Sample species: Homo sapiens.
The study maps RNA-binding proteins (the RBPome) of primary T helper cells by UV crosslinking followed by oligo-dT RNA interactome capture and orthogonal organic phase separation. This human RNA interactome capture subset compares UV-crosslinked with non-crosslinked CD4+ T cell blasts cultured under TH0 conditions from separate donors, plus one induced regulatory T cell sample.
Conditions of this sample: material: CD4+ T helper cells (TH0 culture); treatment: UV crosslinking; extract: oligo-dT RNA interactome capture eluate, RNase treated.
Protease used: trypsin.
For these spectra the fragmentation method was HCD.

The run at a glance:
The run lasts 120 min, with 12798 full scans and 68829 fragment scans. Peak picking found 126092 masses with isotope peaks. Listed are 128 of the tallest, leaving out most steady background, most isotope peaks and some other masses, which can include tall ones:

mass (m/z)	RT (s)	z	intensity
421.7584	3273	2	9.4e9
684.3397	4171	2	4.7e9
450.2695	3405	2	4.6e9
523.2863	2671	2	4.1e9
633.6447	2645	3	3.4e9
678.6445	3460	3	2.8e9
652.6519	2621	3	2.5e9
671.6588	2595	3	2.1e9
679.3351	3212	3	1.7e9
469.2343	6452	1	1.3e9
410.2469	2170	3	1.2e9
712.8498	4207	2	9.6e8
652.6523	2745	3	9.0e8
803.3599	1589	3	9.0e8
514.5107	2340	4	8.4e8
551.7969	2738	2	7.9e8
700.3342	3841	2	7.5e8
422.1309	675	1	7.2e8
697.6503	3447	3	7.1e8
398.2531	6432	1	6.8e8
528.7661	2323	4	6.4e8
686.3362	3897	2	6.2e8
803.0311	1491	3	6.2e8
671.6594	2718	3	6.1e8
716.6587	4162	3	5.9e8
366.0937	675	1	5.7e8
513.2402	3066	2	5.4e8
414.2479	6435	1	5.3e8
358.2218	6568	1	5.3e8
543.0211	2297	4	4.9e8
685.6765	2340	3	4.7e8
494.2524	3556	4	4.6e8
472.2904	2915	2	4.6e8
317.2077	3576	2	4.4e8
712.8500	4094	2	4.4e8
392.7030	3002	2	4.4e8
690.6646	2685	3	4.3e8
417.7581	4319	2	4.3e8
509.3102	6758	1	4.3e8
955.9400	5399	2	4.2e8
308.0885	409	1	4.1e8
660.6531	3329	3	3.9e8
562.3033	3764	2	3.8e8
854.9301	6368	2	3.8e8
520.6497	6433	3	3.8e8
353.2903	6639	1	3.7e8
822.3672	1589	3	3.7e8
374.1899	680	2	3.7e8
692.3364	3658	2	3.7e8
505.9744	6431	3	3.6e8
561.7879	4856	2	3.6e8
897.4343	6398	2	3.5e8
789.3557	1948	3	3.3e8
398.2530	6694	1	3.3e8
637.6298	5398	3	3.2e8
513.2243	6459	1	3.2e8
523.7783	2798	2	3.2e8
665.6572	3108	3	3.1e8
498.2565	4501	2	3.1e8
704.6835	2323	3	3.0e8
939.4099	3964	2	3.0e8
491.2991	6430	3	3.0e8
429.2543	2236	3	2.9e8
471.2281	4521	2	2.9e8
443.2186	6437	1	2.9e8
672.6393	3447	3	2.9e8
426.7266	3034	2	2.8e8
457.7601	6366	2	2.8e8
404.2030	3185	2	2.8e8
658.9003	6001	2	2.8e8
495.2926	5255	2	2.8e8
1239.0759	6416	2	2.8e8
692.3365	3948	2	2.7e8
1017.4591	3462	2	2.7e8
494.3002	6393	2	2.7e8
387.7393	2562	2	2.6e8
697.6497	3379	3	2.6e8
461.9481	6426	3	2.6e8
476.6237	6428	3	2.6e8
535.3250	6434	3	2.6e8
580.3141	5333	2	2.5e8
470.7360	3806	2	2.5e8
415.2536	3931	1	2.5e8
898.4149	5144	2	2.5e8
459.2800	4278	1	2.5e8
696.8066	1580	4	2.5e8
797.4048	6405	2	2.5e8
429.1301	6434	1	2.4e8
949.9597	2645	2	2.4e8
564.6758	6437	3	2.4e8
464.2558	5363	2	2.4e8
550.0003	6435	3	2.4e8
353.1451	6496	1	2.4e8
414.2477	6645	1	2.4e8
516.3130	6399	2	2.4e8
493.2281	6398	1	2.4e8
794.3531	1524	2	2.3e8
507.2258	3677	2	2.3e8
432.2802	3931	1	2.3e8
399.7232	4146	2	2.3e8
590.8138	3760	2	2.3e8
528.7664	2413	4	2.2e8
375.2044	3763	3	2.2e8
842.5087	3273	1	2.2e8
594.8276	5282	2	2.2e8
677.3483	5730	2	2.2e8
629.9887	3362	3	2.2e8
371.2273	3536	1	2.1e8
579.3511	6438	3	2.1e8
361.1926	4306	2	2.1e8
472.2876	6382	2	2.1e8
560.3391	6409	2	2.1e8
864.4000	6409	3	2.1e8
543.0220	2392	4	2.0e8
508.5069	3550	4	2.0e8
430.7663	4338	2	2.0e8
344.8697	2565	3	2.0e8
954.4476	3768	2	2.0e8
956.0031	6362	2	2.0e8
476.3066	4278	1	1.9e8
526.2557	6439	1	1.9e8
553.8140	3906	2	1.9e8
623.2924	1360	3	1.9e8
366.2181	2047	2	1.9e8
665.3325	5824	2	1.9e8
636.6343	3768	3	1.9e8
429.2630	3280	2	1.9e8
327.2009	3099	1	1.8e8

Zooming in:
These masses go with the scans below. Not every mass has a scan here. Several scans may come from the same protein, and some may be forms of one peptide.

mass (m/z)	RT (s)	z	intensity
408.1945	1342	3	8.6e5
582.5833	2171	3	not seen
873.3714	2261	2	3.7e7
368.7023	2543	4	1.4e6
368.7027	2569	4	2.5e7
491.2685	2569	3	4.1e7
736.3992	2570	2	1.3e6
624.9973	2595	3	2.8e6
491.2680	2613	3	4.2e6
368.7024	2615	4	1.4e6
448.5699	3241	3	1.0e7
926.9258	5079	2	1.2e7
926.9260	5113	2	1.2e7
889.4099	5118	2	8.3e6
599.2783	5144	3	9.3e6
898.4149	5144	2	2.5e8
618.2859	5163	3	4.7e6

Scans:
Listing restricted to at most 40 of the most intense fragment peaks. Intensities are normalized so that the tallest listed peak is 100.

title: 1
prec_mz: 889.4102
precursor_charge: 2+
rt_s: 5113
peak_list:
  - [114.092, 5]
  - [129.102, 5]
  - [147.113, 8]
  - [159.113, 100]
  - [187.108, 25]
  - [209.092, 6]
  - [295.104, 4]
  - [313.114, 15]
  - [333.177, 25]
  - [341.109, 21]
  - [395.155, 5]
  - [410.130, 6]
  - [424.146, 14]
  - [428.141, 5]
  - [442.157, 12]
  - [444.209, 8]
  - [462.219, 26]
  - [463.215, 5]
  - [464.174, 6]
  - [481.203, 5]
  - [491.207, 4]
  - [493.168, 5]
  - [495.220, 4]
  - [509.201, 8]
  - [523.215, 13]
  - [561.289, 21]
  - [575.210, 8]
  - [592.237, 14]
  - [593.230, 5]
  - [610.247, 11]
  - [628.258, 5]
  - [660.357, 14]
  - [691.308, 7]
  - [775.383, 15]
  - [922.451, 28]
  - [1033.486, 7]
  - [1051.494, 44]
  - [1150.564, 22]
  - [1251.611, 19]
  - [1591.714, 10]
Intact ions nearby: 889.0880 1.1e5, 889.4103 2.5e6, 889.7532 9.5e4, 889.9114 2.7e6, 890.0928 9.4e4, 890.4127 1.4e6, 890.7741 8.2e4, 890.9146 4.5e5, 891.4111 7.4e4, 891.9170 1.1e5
Assigned peaks:
147.113 → y1 +K
333.177 → y3 +GE
462.219 → y4 +E
561.289 → y5 +V
660.357 → y6 +V
775.383 → y7 +D
922.451 → y8 +F
1051.494 → y9 +E
1150.564 → y10 +V
1251.611 → y11 +T
1591.714 → y15
187.108 → b2 +SV
628.258 → b7
129.102 → y1-H2O
444.209 → y4-H2O
1033.486 → y9-H2O
509.201 → b6-H2O
610.247 → b7-H2O
159.113 → a2
341.109 → int(GD(-h2o)GE)
Assignment: SVGD(-h2o)GETVEFDVVEGEK
Confidence in the match: uncertain
Lower-ranked matches: SVGDGE(-h2o)TVEFDVVEGEK, outside chance
Too few site-determining ions to place the modification firmly.

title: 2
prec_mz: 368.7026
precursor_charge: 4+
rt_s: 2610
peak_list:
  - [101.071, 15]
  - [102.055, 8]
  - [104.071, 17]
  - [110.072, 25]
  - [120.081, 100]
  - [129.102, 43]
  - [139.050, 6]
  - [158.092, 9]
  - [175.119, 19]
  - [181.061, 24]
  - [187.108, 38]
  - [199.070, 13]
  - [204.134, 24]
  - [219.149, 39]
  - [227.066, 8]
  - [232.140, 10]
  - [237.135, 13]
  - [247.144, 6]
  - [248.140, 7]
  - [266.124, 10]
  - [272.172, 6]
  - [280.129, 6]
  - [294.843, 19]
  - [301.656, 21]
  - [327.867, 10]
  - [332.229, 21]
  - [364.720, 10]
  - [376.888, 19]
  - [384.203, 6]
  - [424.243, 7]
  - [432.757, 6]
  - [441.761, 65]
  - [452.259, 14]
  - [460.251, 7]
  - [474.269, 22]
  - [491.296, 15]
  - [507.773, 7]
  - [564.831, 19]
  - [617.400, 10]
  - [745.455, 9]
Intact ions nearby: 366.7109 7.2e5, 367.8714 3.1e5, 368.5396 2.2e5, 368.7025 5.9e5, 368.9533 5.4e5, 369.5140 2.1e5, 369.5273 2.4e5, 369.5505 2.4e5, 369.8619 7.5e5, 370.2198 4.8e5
Assigned peaks:
332.229 → y2 +K(cam)K
617.400 → y5 +TAI
745.455 → y6 +Q
441.761 → y7++ +H
294.843 → y7+++
491.296 → y8++ +V
327.867 → y8+++
564.831 → y9++ +F
376.888 → y9+++
129.102 → y1-H2O
364.720 → y6-NH3++
432.757 → y7-H2O++
227.066 → b2-H2O
102.055 → a1
219.149 → int(VF-CO)
237.135 → int(VH)
247.144 → int(VF)
266.124 → int(HQ)
384.203 → int(FVH)
101.071 → imm(Q)
110.072 → imm(H)
120.081 → imm(F)
Assignment: EDVFVHQTAIK(cam)K
Confidence in the match: uncertain
Lower-ranked matches: EDVFVHQTAIKK(cam), outside chance
Too few site-determining ions to place the modification firmly.

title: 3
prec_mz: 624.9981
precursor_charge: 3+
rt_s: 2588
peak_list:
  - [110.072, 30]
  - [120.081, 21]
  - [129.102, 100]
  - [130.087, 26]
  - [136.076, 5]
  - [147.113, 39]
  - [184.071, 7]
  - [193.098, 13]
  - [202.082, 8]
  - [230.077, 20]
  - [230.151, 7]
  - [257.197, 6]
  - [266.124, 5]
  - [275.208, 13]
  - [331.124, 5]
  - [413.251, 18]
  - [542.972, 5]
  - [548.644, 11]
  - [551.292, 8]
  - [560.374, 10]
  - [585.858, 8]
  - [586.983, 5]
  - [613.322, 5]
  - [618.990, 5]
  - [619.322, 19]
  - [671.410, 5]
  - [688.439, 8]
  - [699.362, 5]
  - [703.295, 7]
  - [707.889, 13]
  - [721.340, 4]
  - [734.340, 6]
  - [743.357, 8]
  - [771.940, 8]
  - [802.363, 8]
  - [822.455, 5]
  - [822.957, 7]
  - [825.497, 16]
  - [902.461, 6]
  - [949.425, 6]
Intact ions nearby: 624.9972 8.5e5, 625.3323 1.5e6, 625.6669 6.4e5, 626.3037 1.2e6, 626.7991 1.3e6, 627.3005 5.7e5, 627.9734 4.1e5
Assigned peaks:
147.113 → y1 +K
275.208 → y2 +K
560.374 → y5 +TAI
688.439 → y6 +Q
825.497 → y7 +H
413.251 → y7++
585.858 → y10++ +VFV
707.889 → y12++ +ED
771.940 → y13++ +K
822.455 → y14++ +T
548.644 → y14+++
586.983 → y15+++ +D
230.077 → b2 +ND
331.124 → b3 +T
703.295 → b6 +KED
802.363 → b7 +V
949.425 → b8 +F
743.357 → b13++
129.102 → y1-H2O
130.087 → y1-NH3
257.197 → y2-H2O
671.410 → y6-NH3
699.362 → y12-NH3++
734.340 → b13-H2O++
202.082 → a2
618.990 → precursor-H2O+++
619.322 → precursor-NH3+++
230.151 → int(TK)
266.124 → int(HQ)
110.072 → imm(H)
120.081 → imm(F)
822.957 → y14++ isotope
Assignment: NDTKEDVFVHQTAIKK
Confidence in the match: secure

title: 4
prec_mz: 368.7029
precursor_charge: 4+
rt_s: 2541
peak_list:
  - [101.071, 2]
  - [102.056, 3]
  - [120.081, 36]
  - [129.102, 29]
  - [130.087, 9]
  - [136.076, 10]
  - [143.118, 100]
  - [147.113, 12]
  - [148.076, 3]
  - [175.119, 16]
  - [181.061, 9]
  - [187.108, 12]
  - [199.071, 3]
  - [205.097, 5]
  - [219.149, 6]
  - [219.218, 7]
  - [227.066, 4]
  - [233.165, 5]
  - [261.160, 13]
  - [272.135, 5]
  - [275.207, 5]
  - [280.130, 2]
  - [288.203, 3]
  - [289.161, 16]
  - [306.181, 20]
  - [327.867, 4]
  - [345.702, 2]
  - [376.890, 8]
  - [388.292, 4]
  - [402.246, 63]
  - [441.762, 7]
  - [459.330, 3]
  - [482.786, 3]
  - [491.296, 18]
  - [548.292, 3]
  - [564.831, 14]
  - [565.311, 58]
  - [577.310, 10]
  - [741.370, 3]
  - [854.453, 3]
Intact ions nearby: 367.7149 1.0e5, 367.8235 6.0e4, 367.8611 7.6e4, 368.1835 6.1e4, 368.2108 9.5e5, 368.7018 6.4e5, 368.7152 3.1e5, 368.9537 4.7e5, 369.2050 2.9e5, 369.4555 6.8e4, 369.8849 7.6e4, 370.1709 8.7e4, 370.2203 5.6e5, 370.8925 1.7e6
Assigned peaks:
147.113 → y1 +K
275.207 → y2 +K
388.292 → y3 +I
459.330 → y4 +A
441.762 → y7++ +H(cam)QT
491.296 → y8++ +V
327.867 → y8+++
564.831 → y9++ +F
376.890 → y9+++
129.102 → y1-H2O
130.087 → y1-NH3
482.786 → y8-NH3++
227.066 → b2-H2O
102.056 → a1
101.071 → imm(Q)
120.081 → imm(F)
Assignment: EDVFVH(cam)QTAIKK
Confidence in the match: favoured

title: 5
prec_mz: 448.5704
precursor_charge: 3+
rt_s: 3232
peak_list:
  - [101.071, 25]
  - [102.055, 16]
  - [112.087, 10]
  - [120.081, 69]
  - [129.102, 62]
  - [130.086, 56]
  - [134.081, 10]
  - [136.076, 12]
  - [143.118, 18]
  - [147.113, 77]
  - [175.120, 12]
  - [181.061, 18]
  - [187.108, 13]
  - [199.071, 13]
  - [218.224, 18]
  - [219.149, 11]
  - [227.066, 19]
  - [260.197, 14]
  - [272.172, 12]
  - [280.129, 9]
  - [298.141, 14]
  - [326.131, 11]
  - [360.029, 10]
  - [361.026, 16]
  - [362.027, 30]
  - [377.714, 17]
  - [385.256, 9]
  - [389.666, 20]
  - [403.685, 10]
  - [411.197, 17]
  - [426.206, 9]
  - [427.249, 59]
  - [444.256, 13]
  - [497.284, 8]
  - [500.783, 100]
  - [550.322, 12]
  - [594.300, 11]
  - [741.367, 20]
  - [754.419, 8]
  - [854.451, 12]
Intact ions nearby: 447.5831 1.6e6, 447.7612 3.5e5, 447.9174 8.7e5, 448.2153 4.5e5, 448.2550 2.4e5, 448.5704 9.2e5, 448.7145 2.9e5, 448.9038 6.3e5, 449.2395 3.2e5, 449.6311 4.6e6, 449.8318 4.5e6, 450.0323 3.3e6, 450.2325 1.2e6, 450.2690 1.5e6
Assigned peaks:
147.113 → y1 +K
260.197 → y2 +I
754.419 → y6
377.714 → y6++
427.249 → y7++ +V
500.783 → y8++ +F
550.322 → y9++ +V
129.102 → y1-H2O
130.086 → y1-NH3
227.066 → b2-H2O
326.131 → b3-H2O
102.055 → a1
101.071 → imm(Q)
120.081 → imm(F)
Assignment: EDVFVH(cam)QTAIK
Confidence in the match: favoured

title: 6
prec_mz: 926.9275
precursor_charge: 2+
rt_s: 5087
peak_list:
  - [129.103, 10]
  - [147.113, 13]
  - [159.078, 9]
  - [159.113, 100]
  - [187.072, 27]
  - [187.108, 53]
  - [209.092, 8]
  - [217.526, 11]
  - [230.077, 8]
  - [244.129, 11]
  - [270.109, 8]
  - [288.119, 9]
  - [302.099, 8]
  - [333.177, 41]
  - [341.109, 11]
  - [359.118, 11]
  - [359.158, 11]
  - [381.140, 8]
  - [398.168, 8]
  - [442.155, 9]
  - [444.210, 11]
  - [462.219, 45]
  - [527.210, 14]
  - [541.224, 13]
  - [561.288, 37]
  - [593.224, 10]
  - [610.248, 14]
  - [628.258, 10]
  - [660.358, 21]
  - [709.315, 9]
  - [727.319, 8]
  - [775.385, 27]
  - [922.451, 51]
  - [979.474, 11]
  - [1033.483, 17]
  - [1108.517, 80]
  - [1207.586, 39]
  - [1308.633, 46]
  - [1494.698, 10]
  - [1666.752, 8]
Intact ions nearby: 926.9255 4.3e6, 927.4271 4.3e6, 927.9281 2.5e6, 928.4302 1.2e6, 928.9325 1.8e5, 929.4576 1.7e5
Assigned peaks:
147.113 → y1 +K
333.177 → y3 +GE
462.219 → y4 +E
561.288 → y5 +V
660.358 → y6 +V
775.385 → y7 +D
922.451 → y8 +F
1108.517 → y9 +E(cam)
1207.586 → y10 +V
1308.633 → y11 +T
1494.698 → y13 +GE
1666.752 → y15 +GD
187.108 → b2 +SV
244.129 → b3 +G
359.158 → b4 +D
129.103 → y1-H2O
444.210 → y4-H2O
398.168 → b5-H2O
527.210 → b6-H2O
628.258 → b7-H2O
727.319 → b8-H2O
159.113 → a2
159.078 → int(GE-CO)
187.072 → int(GE)
230.077 → int(GDG)
270.109 → int(GET-H2O)
288.119 → int(GET)
302.099 → int(DGE)
359.118 → int(GDGE)
Assignment: SVGDGETVE(cam)FDVVEGEK
Confidence in the match: favoured

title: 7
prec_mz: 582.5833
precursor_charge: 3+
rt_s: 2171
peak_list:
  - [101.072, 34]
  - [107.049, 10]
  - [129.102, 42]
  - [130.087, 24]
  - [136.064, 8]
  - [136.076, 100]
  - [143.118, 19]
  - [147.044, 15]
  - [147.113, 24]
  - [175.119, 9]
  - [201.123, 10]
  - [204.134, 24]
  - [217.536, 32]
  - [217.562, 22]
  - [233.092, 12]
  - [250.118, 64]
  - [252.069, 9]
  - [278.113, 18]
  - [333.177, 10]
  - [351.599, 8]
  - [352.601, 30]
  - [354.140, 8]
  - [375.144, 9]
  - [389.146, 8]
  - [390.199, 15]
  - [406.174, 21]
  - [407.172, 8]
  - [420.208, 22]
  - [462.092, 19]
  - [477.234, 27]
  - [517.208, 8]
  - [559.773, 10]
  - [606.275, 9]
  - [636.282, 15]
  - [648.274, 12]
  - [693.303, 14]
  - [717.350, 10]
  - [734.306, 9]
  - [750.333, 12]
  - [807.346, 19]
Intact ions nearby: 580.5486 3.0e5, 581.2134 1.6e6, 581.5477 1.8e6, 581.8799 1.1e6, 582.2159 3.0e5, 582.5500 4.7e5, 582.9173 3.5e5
Assigned peaks:
147.113 → y1 +K
333.177 → y2 +E(cam)
390.199 → y3 +G
477.234 → y4 +S
606.275 → y5 +E
693.303 → y6 +S
807.346 → y7 +N
278.113 → b2 +NY
406.174 → b3 +Q
648.274 → b5 +QN
129.102 → y1-H2O
130.087 → y1-NH3
389.146 → b3-NH3
517.208 → b4-NH3
250.118 → a2
101.072 → imm(Q)
136.076 → imm(Y)
Assignment: NYQQNYQNSESGE(cam)K
Confidence in the match: favoured
Lower-ranked matches: NYQQNYQNSE(cam)SGEK, outside chance
Too few site-determining ions to place the modification firmly.

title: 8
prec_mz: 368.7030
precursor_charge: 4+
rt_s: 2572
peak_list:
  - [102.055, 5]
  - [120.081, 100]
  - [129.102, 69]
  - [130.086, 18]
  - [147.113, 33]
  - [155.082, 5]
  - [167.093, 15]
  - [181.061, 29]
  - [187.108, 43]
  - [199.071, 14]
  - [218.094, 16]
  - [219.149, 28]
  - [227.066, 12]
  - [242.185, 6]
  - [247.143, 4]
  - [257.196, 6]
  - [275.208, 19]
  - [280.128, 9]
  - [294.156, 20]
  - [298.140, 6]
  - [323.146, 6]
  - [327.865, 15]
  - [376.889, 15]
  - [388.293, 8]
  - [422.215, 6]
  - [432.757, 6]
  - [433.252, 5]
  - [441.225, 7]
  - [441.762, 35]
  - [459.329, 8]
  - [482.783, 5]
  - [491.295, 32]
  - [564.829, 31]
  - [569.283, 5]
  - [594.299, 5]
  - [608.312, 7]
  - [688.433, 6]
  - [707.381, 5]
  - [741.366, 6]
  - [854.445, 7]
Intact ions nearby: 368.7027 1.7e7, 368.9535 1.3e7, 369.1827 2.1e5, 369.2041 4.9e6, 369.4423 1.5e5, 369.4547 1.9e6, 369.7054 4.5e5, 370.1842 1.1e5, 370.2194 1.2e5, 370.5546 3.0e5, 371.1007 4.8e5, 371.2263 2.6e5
Against scan 3, the neutral mass is about 401.19 Da lighter. Shared peaks include scan 3's y1, y2 and y6.
Assigned peaks:
147.113 → y1 +K
275.208 → y2 +K
388.293 → y3 +I
459.329 → y4 +A
688.433 → y6 +QT
441.762 → y7++ +H(cam)
491.295 → y8++ +V
327.865 → y8+++
564.829 → y9++ +F
376.889 → y9+++
129.102 → y1-H2O
130.086 → y1-NH3
257.196 → y2-H2O
432.757 → y7-H2O++
433.252 → y7-NH3++
482.783 → y8-NH3++
227.066 → b2-H2O
102.055 → a1
219.149 → int(VF-CO)
242.185 → int(IK)
247.143 → int(VF)
294.156 → int(VH(cam))
323.146 → int(H(cam)Q)
422.215 → int(VH(cam)Q)
441.225 → int(FVH(cam))
569.283 → int(FVH(cam)Q)
120.081 → imm(F)
Assignment: EDVFVH(cam)QTAIKK
Confidence in the match: probable

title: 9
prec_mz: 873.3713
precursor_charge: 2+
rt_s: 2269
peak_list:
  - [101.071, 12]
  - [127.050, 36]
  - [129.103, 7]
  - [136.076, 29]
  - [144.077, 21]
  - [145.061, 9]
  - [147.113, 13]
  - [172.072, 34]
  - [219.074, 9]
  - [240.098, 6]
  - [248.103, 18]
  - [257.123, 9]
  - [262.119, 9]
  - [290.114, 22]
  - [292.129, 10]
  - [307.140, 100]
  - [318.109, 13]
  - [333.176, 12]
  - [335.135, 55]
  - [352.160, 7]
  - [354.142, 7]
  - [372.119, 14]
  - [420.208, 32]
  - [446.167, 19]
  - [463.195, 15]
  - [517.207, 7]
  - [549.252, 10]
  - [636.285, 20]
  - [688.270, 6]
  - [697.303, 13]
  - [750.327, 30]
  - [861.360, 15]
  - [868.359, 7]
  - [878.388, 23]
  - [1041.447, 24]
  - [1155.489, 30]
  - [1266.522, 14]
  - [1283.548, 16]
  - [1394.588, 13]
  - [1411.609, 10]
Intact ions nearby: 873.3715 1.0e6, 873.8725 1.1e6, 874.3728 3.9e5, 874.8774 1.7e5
Assigned peaks:
147.113 → y1 +K
333.176 → y3 +GE
420.208 → y4 +S
549.252 → y5 +E
636.285 → y6 +S
750.327 → y7 +N
878.388 → y8 +Q
1041.447 → y9 +Y
1155.489 → y10 +N
1283.548 → y11 +Q
1411.609 → y12 +Q
172.072 → b1 +(cam)-N
335.135 → b2 +Y
463.195 → b3 +Q
868.359 → b6 +QNY
129.103 → y1-H2O
861.360 → y8-NH3
1266.522 → y11-NH3
1394.588 → y12-NH3
697.303 → y12-H2O++
318.109 → b2-NH3
446.167 → b3-NH3
688.270 → b5-NH3
144.077 → a1
307.140 → a2
127.050 → int(SG-H2O)
145.061 → int(SG)
257.123 → int(QQ)
292.129 → int(YQ)
101.071 → imm(Q)
136.076 → imm(Y)
Assignment: (cam)-NYQQNYQNSESGEK
Confidence in the match: favoured

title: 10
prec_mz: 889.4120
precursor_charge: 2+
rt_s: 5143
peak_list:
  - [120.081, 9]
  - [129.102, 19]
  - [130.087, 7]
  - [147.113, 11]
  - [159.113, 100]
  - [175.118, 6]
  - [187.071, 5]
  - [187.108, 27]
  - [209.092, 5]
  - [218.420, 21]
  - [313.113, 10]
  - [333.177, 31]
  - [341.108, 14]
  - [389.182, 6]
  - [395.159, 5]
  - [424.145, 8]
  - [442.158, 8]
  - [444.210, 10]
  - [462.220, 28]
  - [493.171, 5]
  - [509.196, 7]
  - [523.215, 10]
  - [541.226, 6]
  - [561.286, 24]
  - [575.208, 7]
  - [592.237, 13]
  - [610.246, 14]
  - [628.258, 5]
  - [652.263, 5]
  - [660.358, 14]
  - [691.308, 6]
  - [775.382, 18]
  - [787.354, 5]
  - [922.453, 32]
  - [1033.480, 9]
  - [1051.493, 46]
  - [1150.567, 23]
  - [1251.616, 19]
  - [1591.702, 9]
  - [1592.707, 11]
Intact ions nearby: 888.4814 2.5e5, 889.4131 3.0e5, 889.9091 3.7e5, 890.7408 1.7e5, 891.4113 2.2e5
Assigned peaks:
147.113 → y1 +K
333.177 → y3 +GE
462.220 → y4 +E
561.286 → y5 +V
660.358 → y6 +V
775.382 → y7 +D
922.453 → y8 +F
1051.493 → y9 +E
1150.567 → y10 +V
1251.616 → y11 +T
1591.702 → y15
187.108 → b2 +SV
628.258 → b7
129.102 → y1-H2O
130.087 → y1-NH3
444.210 → y4-H2O
1033.480 → y9-H2O
787.354 → y15-H2O++
509.196 → b6-H2O
610.246 → b7-H2O
159.113 → a2
187.071 → int(GE)
341.108 → int(GD(-h2o)GE)
120.081 → imm(F)
1592.707 → y15 isotope
Assignment: SVGD(-h2o)GETVEFDVVEGEK
Confidence in the match: uncertain
Lower-ranked matches: SVGDGE(-h2o)TVEFDVVEGEK, outside chance
Too few site-determining ions to place the modification firmly.

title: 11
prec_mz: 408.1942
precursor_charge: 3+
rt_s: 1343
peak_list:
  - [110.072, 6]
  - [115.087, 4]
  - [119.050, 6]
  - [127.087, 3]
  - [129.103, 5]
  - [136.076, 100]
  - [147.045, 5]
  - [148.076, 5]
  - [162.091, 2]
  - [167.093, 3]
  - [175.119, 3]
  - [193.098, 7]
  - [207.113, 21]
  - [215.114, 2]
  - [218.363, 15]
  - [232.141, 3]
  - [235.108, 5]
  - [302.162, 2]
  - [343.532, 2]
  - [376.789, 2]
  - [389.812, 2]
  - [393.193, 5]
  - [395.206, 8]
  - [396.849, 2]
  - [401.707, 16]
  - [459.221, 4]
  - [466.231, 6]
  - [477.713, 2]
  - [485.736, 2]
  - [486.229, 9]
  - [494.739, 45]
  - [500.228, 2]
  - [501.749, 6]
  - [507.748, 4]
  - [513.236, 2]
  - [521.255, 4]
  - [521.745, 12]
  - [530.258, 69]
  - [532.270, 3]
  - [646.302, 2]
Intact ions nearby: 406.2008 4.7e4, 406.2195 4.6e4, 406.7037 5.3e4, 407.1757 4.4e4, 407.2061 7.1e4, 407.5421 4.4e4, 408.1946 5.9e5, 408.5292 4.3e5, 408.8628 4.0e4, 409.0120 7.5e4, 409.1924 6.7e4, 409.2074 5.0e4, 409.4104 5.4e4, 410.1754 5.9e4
Assigned peaks: no ion series assigned
Assignment: no peptide assigned

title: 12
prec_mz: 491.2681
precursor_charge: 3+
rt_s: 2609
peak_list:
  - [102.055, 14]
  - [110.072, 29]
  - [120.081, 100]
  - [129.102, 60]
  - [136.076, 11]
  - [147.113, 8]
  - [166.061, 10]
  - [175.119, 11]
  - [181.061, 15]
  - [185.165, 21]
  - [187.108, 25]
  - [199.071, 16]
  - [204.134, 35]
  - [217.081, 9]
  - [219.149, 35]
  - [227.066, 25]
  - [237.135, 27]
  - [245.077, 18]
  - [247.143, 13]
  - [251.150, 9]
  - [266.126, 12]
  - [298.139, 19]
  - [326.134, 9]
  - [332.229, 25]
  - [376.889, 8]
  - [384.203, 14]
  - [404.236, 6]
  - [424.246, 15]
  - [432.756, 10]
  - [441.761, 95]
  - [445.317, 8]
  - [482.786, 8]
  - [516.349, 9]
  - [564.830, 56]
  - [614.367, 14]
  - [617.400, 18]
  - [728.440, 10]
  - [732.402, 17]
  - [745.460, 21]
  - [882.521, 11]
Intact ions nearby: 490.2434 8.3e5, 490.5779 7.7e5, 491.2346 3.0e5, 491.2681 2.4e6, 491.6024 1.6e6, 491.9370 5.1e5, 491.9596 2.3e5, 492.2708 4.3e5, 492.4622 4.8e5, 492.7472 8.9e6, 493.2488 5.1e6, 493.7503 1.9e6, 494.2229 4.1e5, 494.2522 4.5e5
Same neutral mass as scan 8, in a different charge state. A modification may sit on another residue here, which would move the fragments between the two sites. Recurring here: that scan's y1, y7++, y9++ and y9+++.
Assigned peaks:
147.113 → y1 +K
332.229 → y2 +K(cam)
445.317 → y3 +I
516.349 → y4 +A
617.400 → y5 +T
745.460 → y6 +Q
882.521 → y7 +H
441.761 → y7++
564.830 → y9++ +FV
376.889 → y9+++
614.367 → y10++ +V
245.077 → b2 +ED
129.102 → y1-H2O
728.440 → y6-NH3
432.756 → y7-H2O++
482.786 → y8-NH3++
227.066 → b2-H2O
326.134 → b3-H2O
102.055 → a1
217.081 → a2
219.149 → int(VF-CO)
237.135 → int(VH)
247.143 → int(VF)
266.126 → int(HQ)
384.203 → int(FVH)
110.072 → imm(H)
120.081 → imm(F)
Assignment: EDVFVHQTAIK(cam)K
Confidence in the match: uncertain
Lower-ranked matches: EDVFVHQTAIKK(cam), outside chance
Too few site-determining ions to place the modification firmly.

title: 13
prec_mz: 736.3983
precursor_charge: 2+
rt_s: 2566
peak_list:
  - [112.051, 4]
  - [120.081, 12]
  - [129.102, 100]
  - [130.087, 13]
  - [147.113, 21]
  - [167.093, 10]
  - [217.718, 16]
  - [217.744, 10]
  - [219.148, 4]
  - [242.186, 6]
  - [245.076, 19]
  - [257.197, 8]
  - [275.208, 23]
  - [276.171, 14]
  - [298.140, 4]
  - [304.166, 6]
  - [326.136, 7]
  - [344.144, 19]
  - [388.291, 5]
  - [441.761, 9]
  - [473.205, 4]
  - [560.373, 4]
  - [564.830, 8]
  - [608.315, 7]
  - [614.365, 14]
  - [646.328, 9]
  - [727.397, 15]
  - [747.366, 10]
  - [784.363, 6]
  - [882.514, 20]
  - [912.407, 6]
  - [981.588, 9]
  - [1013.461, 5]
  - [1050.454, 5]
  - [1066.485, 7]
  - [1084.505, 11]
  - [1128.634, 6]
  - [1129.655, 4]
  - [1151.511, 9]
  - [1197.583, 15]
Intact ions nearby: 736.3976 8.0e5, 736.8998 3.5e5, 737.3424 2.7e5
The same neutral mass as scan 8, in a different charge state and at about the same time. Recurring here: that scan's y1, y2, y3, y7++ and y9++.
Assigned peaks:
147.113 → y1 +K
275.208 → y2 +K
388.291 → y3 +I
560.373 → y5 +TA
882.514 → y7 +H(cam)Q
441.761 → y7++
981.588 → y8 +V
564.830 → y9++ +F
614.365 → y10++ +V
245.076 → b2 +ED
344.144 → b3 +V
784.363 → b6 +FVH(cam)
1013.461 → b8 +QT
1084.505 → b9 +A
1197.583 → b10 +I
129.102 → y1-H2O
130.087 → y1-NH3
257.197 → y2-H2O
326.136 → b3-H2O
473.205 → b4-H2O
1066.485 → b9-H2O
727.397 → precursor-H2O++
242.186 → int(IK)
120.081 → imm(F)
Assignment: EDVFVH(cam)QTAIKK
Confidence in the match: probable

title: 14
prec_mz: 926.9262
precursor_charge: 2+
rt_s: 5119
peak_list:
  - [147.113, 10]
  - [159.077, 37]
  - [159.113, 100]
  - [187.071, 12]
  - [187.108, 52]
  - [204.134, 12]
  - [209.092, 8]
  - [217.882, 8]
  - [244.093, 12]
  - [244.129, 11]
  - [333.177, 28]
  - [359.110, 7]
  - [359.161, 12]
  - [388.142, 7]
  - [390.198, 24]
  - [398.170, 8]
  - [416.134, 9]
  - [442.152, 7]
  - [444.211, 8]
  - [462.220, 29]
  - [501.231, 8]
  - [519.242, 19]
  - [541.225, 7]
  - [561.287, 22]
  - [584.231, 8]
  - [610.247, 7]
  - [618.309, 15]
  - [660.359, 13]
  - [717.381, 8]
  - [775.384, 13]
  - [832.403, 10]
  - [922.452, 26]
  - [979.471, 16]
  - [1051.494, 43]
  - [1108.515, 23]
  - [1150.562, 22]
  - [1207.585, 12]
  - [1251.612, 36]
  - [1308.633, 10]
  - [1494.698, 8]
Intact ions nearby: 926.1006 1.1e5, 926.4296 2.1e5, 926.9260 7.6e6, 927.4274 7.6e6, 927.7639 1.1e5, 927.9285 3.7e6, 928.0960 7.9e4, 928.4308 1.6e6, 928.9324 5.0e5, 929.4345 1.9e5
Assigned peaks:
147.113 → y1 +K
333.177 → y3 +GE
462.220 → y4 +E
561.287 → y5 +V
660.359 → y6 +V
775.384 → y7 +D
922.452 → y8 +F
1051.494 → y9 +E
1150.562 → y10 +V
1251.612 → y11 +T
1494.698 → y13 +GE(cam)
187.108 → b2 +SV
244.129 → b3 +G
444.211 → y4-H2O
398.170 → b5-H2O
584.231 → b6-H2O
159.113 → a2
159.077 → int(EG-CO)
187.071 → int(EG)
244.093 → int(GE(cam))
Assignment: SVGDGE(cam)TVEFDVVEGEK
Confidence in the match: favoured
Lower-ranked matches: SVGDGETVEFDVVEGE(cam)K, outside chance
Too few site-determining ions to place the modification firmly.

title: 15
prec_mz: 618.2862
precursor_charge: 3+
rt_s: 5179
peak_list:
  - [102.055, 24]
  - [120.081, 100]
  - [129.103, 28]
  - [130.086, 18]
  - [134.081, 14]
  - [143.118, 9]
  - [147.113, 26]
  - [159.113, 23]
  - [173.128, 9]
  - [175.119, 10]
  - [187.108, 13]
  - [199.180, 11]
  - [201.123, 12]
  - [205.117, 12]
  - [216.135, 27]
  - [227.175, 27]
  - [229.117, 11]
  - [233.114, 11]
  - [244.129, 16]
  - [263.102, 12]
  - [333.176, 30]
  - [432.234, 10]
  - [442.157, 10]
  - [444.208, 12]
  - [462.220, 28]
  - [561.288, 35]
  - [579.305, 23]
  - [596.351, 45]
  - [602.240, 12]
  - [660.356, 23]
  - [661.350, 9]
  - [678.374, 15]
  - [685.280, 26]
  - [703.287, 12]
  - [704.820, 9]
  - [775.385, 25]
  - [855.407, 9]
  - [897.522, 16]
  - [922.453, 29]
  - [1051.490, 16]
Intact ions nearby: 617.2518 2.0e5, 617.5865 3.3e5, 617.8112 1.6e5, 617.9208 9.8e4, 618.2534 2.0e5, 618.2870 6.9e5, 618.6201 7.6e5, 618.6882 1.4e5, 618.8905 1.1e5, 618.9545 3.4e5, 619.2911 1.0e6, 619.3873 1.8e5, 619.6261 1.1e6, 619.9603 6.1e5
Assigned peaks:
147.113 → y1 +K
333.176 → y3 +GE
462.220 → y4 +E
561.288 → y5 +V
660.356 → y6 +V
775.385 → y7 +D
922.453 → y8 +F
1051.490 → y9 +E
187.108 → b2 +SV
244.129 → b3 +G
602.240 → b6 +DGE(cam)
703.287 → b7 +T
129.103 → y1-H2O
130.086 → y1-NH3
444.208 → y4-H2O
685.280 → b7-H2O
159.113 → a2
216.135 → a3
173.128 → int(TV-CO)
201.123 → int(TV)
229.117 → int(VE)
263.102 → int(FD)
102.055 → imm(E)
120.081 → imm(F)
Assignment: SVGDGE(cam)TVEFDVVEGEK
Confidence in the match: outside chance
Lower-ranked matches: SVGD(cam)GETVEFDVVEGEK, outside chance; (cam)-SVGDGETVEFDVVEGEK, outside chance
Too few site-determining ions to place the modification firmly.

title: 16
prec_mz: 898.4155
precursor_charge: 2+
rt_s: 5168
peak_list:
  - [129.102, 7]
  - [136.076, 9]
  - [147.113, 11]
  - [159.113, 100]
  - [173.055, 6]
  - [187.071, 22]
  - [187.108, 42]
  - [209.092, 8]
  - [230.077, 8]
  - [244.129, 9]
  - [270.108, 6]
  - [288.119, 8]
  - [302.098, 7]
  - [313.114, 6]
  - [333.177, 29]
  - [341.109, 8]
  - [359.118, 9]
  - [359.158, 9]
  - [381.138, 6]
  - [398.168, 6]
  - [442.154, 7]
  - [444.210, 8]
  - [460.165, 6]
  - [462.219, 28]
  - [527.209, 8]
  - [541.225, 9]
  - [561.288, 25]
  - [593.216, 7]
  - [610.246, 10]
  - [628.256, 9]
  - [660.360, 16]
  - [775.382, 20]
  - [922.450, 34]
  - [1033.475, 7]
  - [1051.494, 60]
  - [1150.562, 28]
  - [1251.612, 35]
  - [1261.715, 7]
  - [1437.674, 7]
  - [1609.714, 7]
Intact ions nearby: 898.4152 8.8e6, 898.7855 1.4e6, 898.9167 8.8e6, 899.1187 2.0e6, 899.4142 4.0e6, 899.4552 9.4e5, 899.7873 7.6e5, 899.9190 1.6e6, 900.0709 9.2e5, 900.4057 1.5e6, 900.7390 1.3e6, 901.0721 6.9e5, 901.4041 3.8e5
Assigned peaks:
147.113 → y1 +K
333.177 → y3 +GE
462.219 → y4 +E
561.288 → y5 +V
660.360 → y6 +V
775.382 → y7 +D
922.450 → y8 +F
1051.494 → y9 +E
1150.562 → y10 +V
1251.612 → y11 +T
1437.674 → y13 +GE
1609.714 → y15 +GD
187.108 → b2 +SV
244.129 → b3 +G
359.158 → b4 +D
129.102 → y1-H2O
444.210 → y4-H2O
1033.475 → y9-H2O
398.168 → b5-H2O
527.209 → b6-H2O
628.256 → b7-H2O
159.113 → a2
173.055 → int(GD)
187.071 → int(GE)
230.077 → int(GDG)
270.108 → int(GET-H2O)
288.119 → int(GET)
302.098 → int(DGE)
359.118 → int(GDGE)
Assignment: SVGDGETVEFDVVEGEK
Confidence in the match: secure

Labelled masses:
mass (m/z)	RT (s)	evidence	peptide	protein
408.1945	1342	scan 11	unlabelled	-
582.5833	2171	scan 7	NYQQNYQNSESGE(cam)K (uncertain)	YBX1, if the peptide is right
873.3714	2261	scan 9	(cam)-NYQQNYQNSESGEK (uncertain)	YBX1, if the peptide is right
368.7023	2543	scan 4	EDVFVH(cam)QTAIKK (uncertain)	YBX1 (or a close relative), if the peptide is right
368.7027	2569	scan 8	EDVFVH(cam)QTAIKK	YBX1 (or a close relative)
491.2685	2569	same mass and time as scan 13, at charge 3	EDVFVH(cam)QTAIKK	YBX1 (or a close relative)
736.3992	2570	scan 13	EDVFVH(cam)QTAIKK	YBX1 (or a close relative)
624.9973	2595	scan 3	NDTKEDVFVHQTAIKK	YBX1 (or a close relative)
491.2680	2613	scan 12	EDVFVHQTAIK(cam)K (uncertain)	YBX1 (or a close relative), if the peptide is right
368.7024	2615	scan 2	EDVFVHQTAIK(cam)K (only a guess)	YBX1 (or a close relative), if the peptide is right
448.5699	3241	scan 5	EDVFVH(cam)QTAIK (uncertain)	YBX1 (or a close relative), if the peptide is right
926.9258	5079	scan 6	SVGDGETVE(cam)FDVVEGEK (uncertain)	YBX1 (or a close relative), if the peptide is right
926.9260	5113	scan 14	SVGDGE(cam)TVEFDVVEGEK (uncertain)	YBX1 (or a close relative), if the peptide is right
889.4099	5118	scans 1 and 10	SVGD(-h2o)GETVEFDVVEGEK (site uncertain)	YBX1 (or a close relative)
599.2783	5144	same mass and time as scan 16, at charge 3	SVGDGETVEFDVVEGEK	YBX1 (or a close relative)
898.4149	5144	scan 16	SVGDGETVEFDVVEGEK	YBX1 (or a close relative)
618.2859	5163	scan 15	SVGDGE(cam)TVEFDVVEGEK (only a guess)	YBX1 (or a close relative), if the peptide is right

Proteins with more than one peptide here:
- Scans 1, 3, 8, 10, 13 and 16: 3 peptides of Y-box-binding protein 1 (YBX1, P67809). These scans cover residues 78-93 and 102-118 of its 324 residues. Each could also come from a close relative. Scans 2, 4, 5, 6, 7, 9, 12, 14 and 15 may belong here too.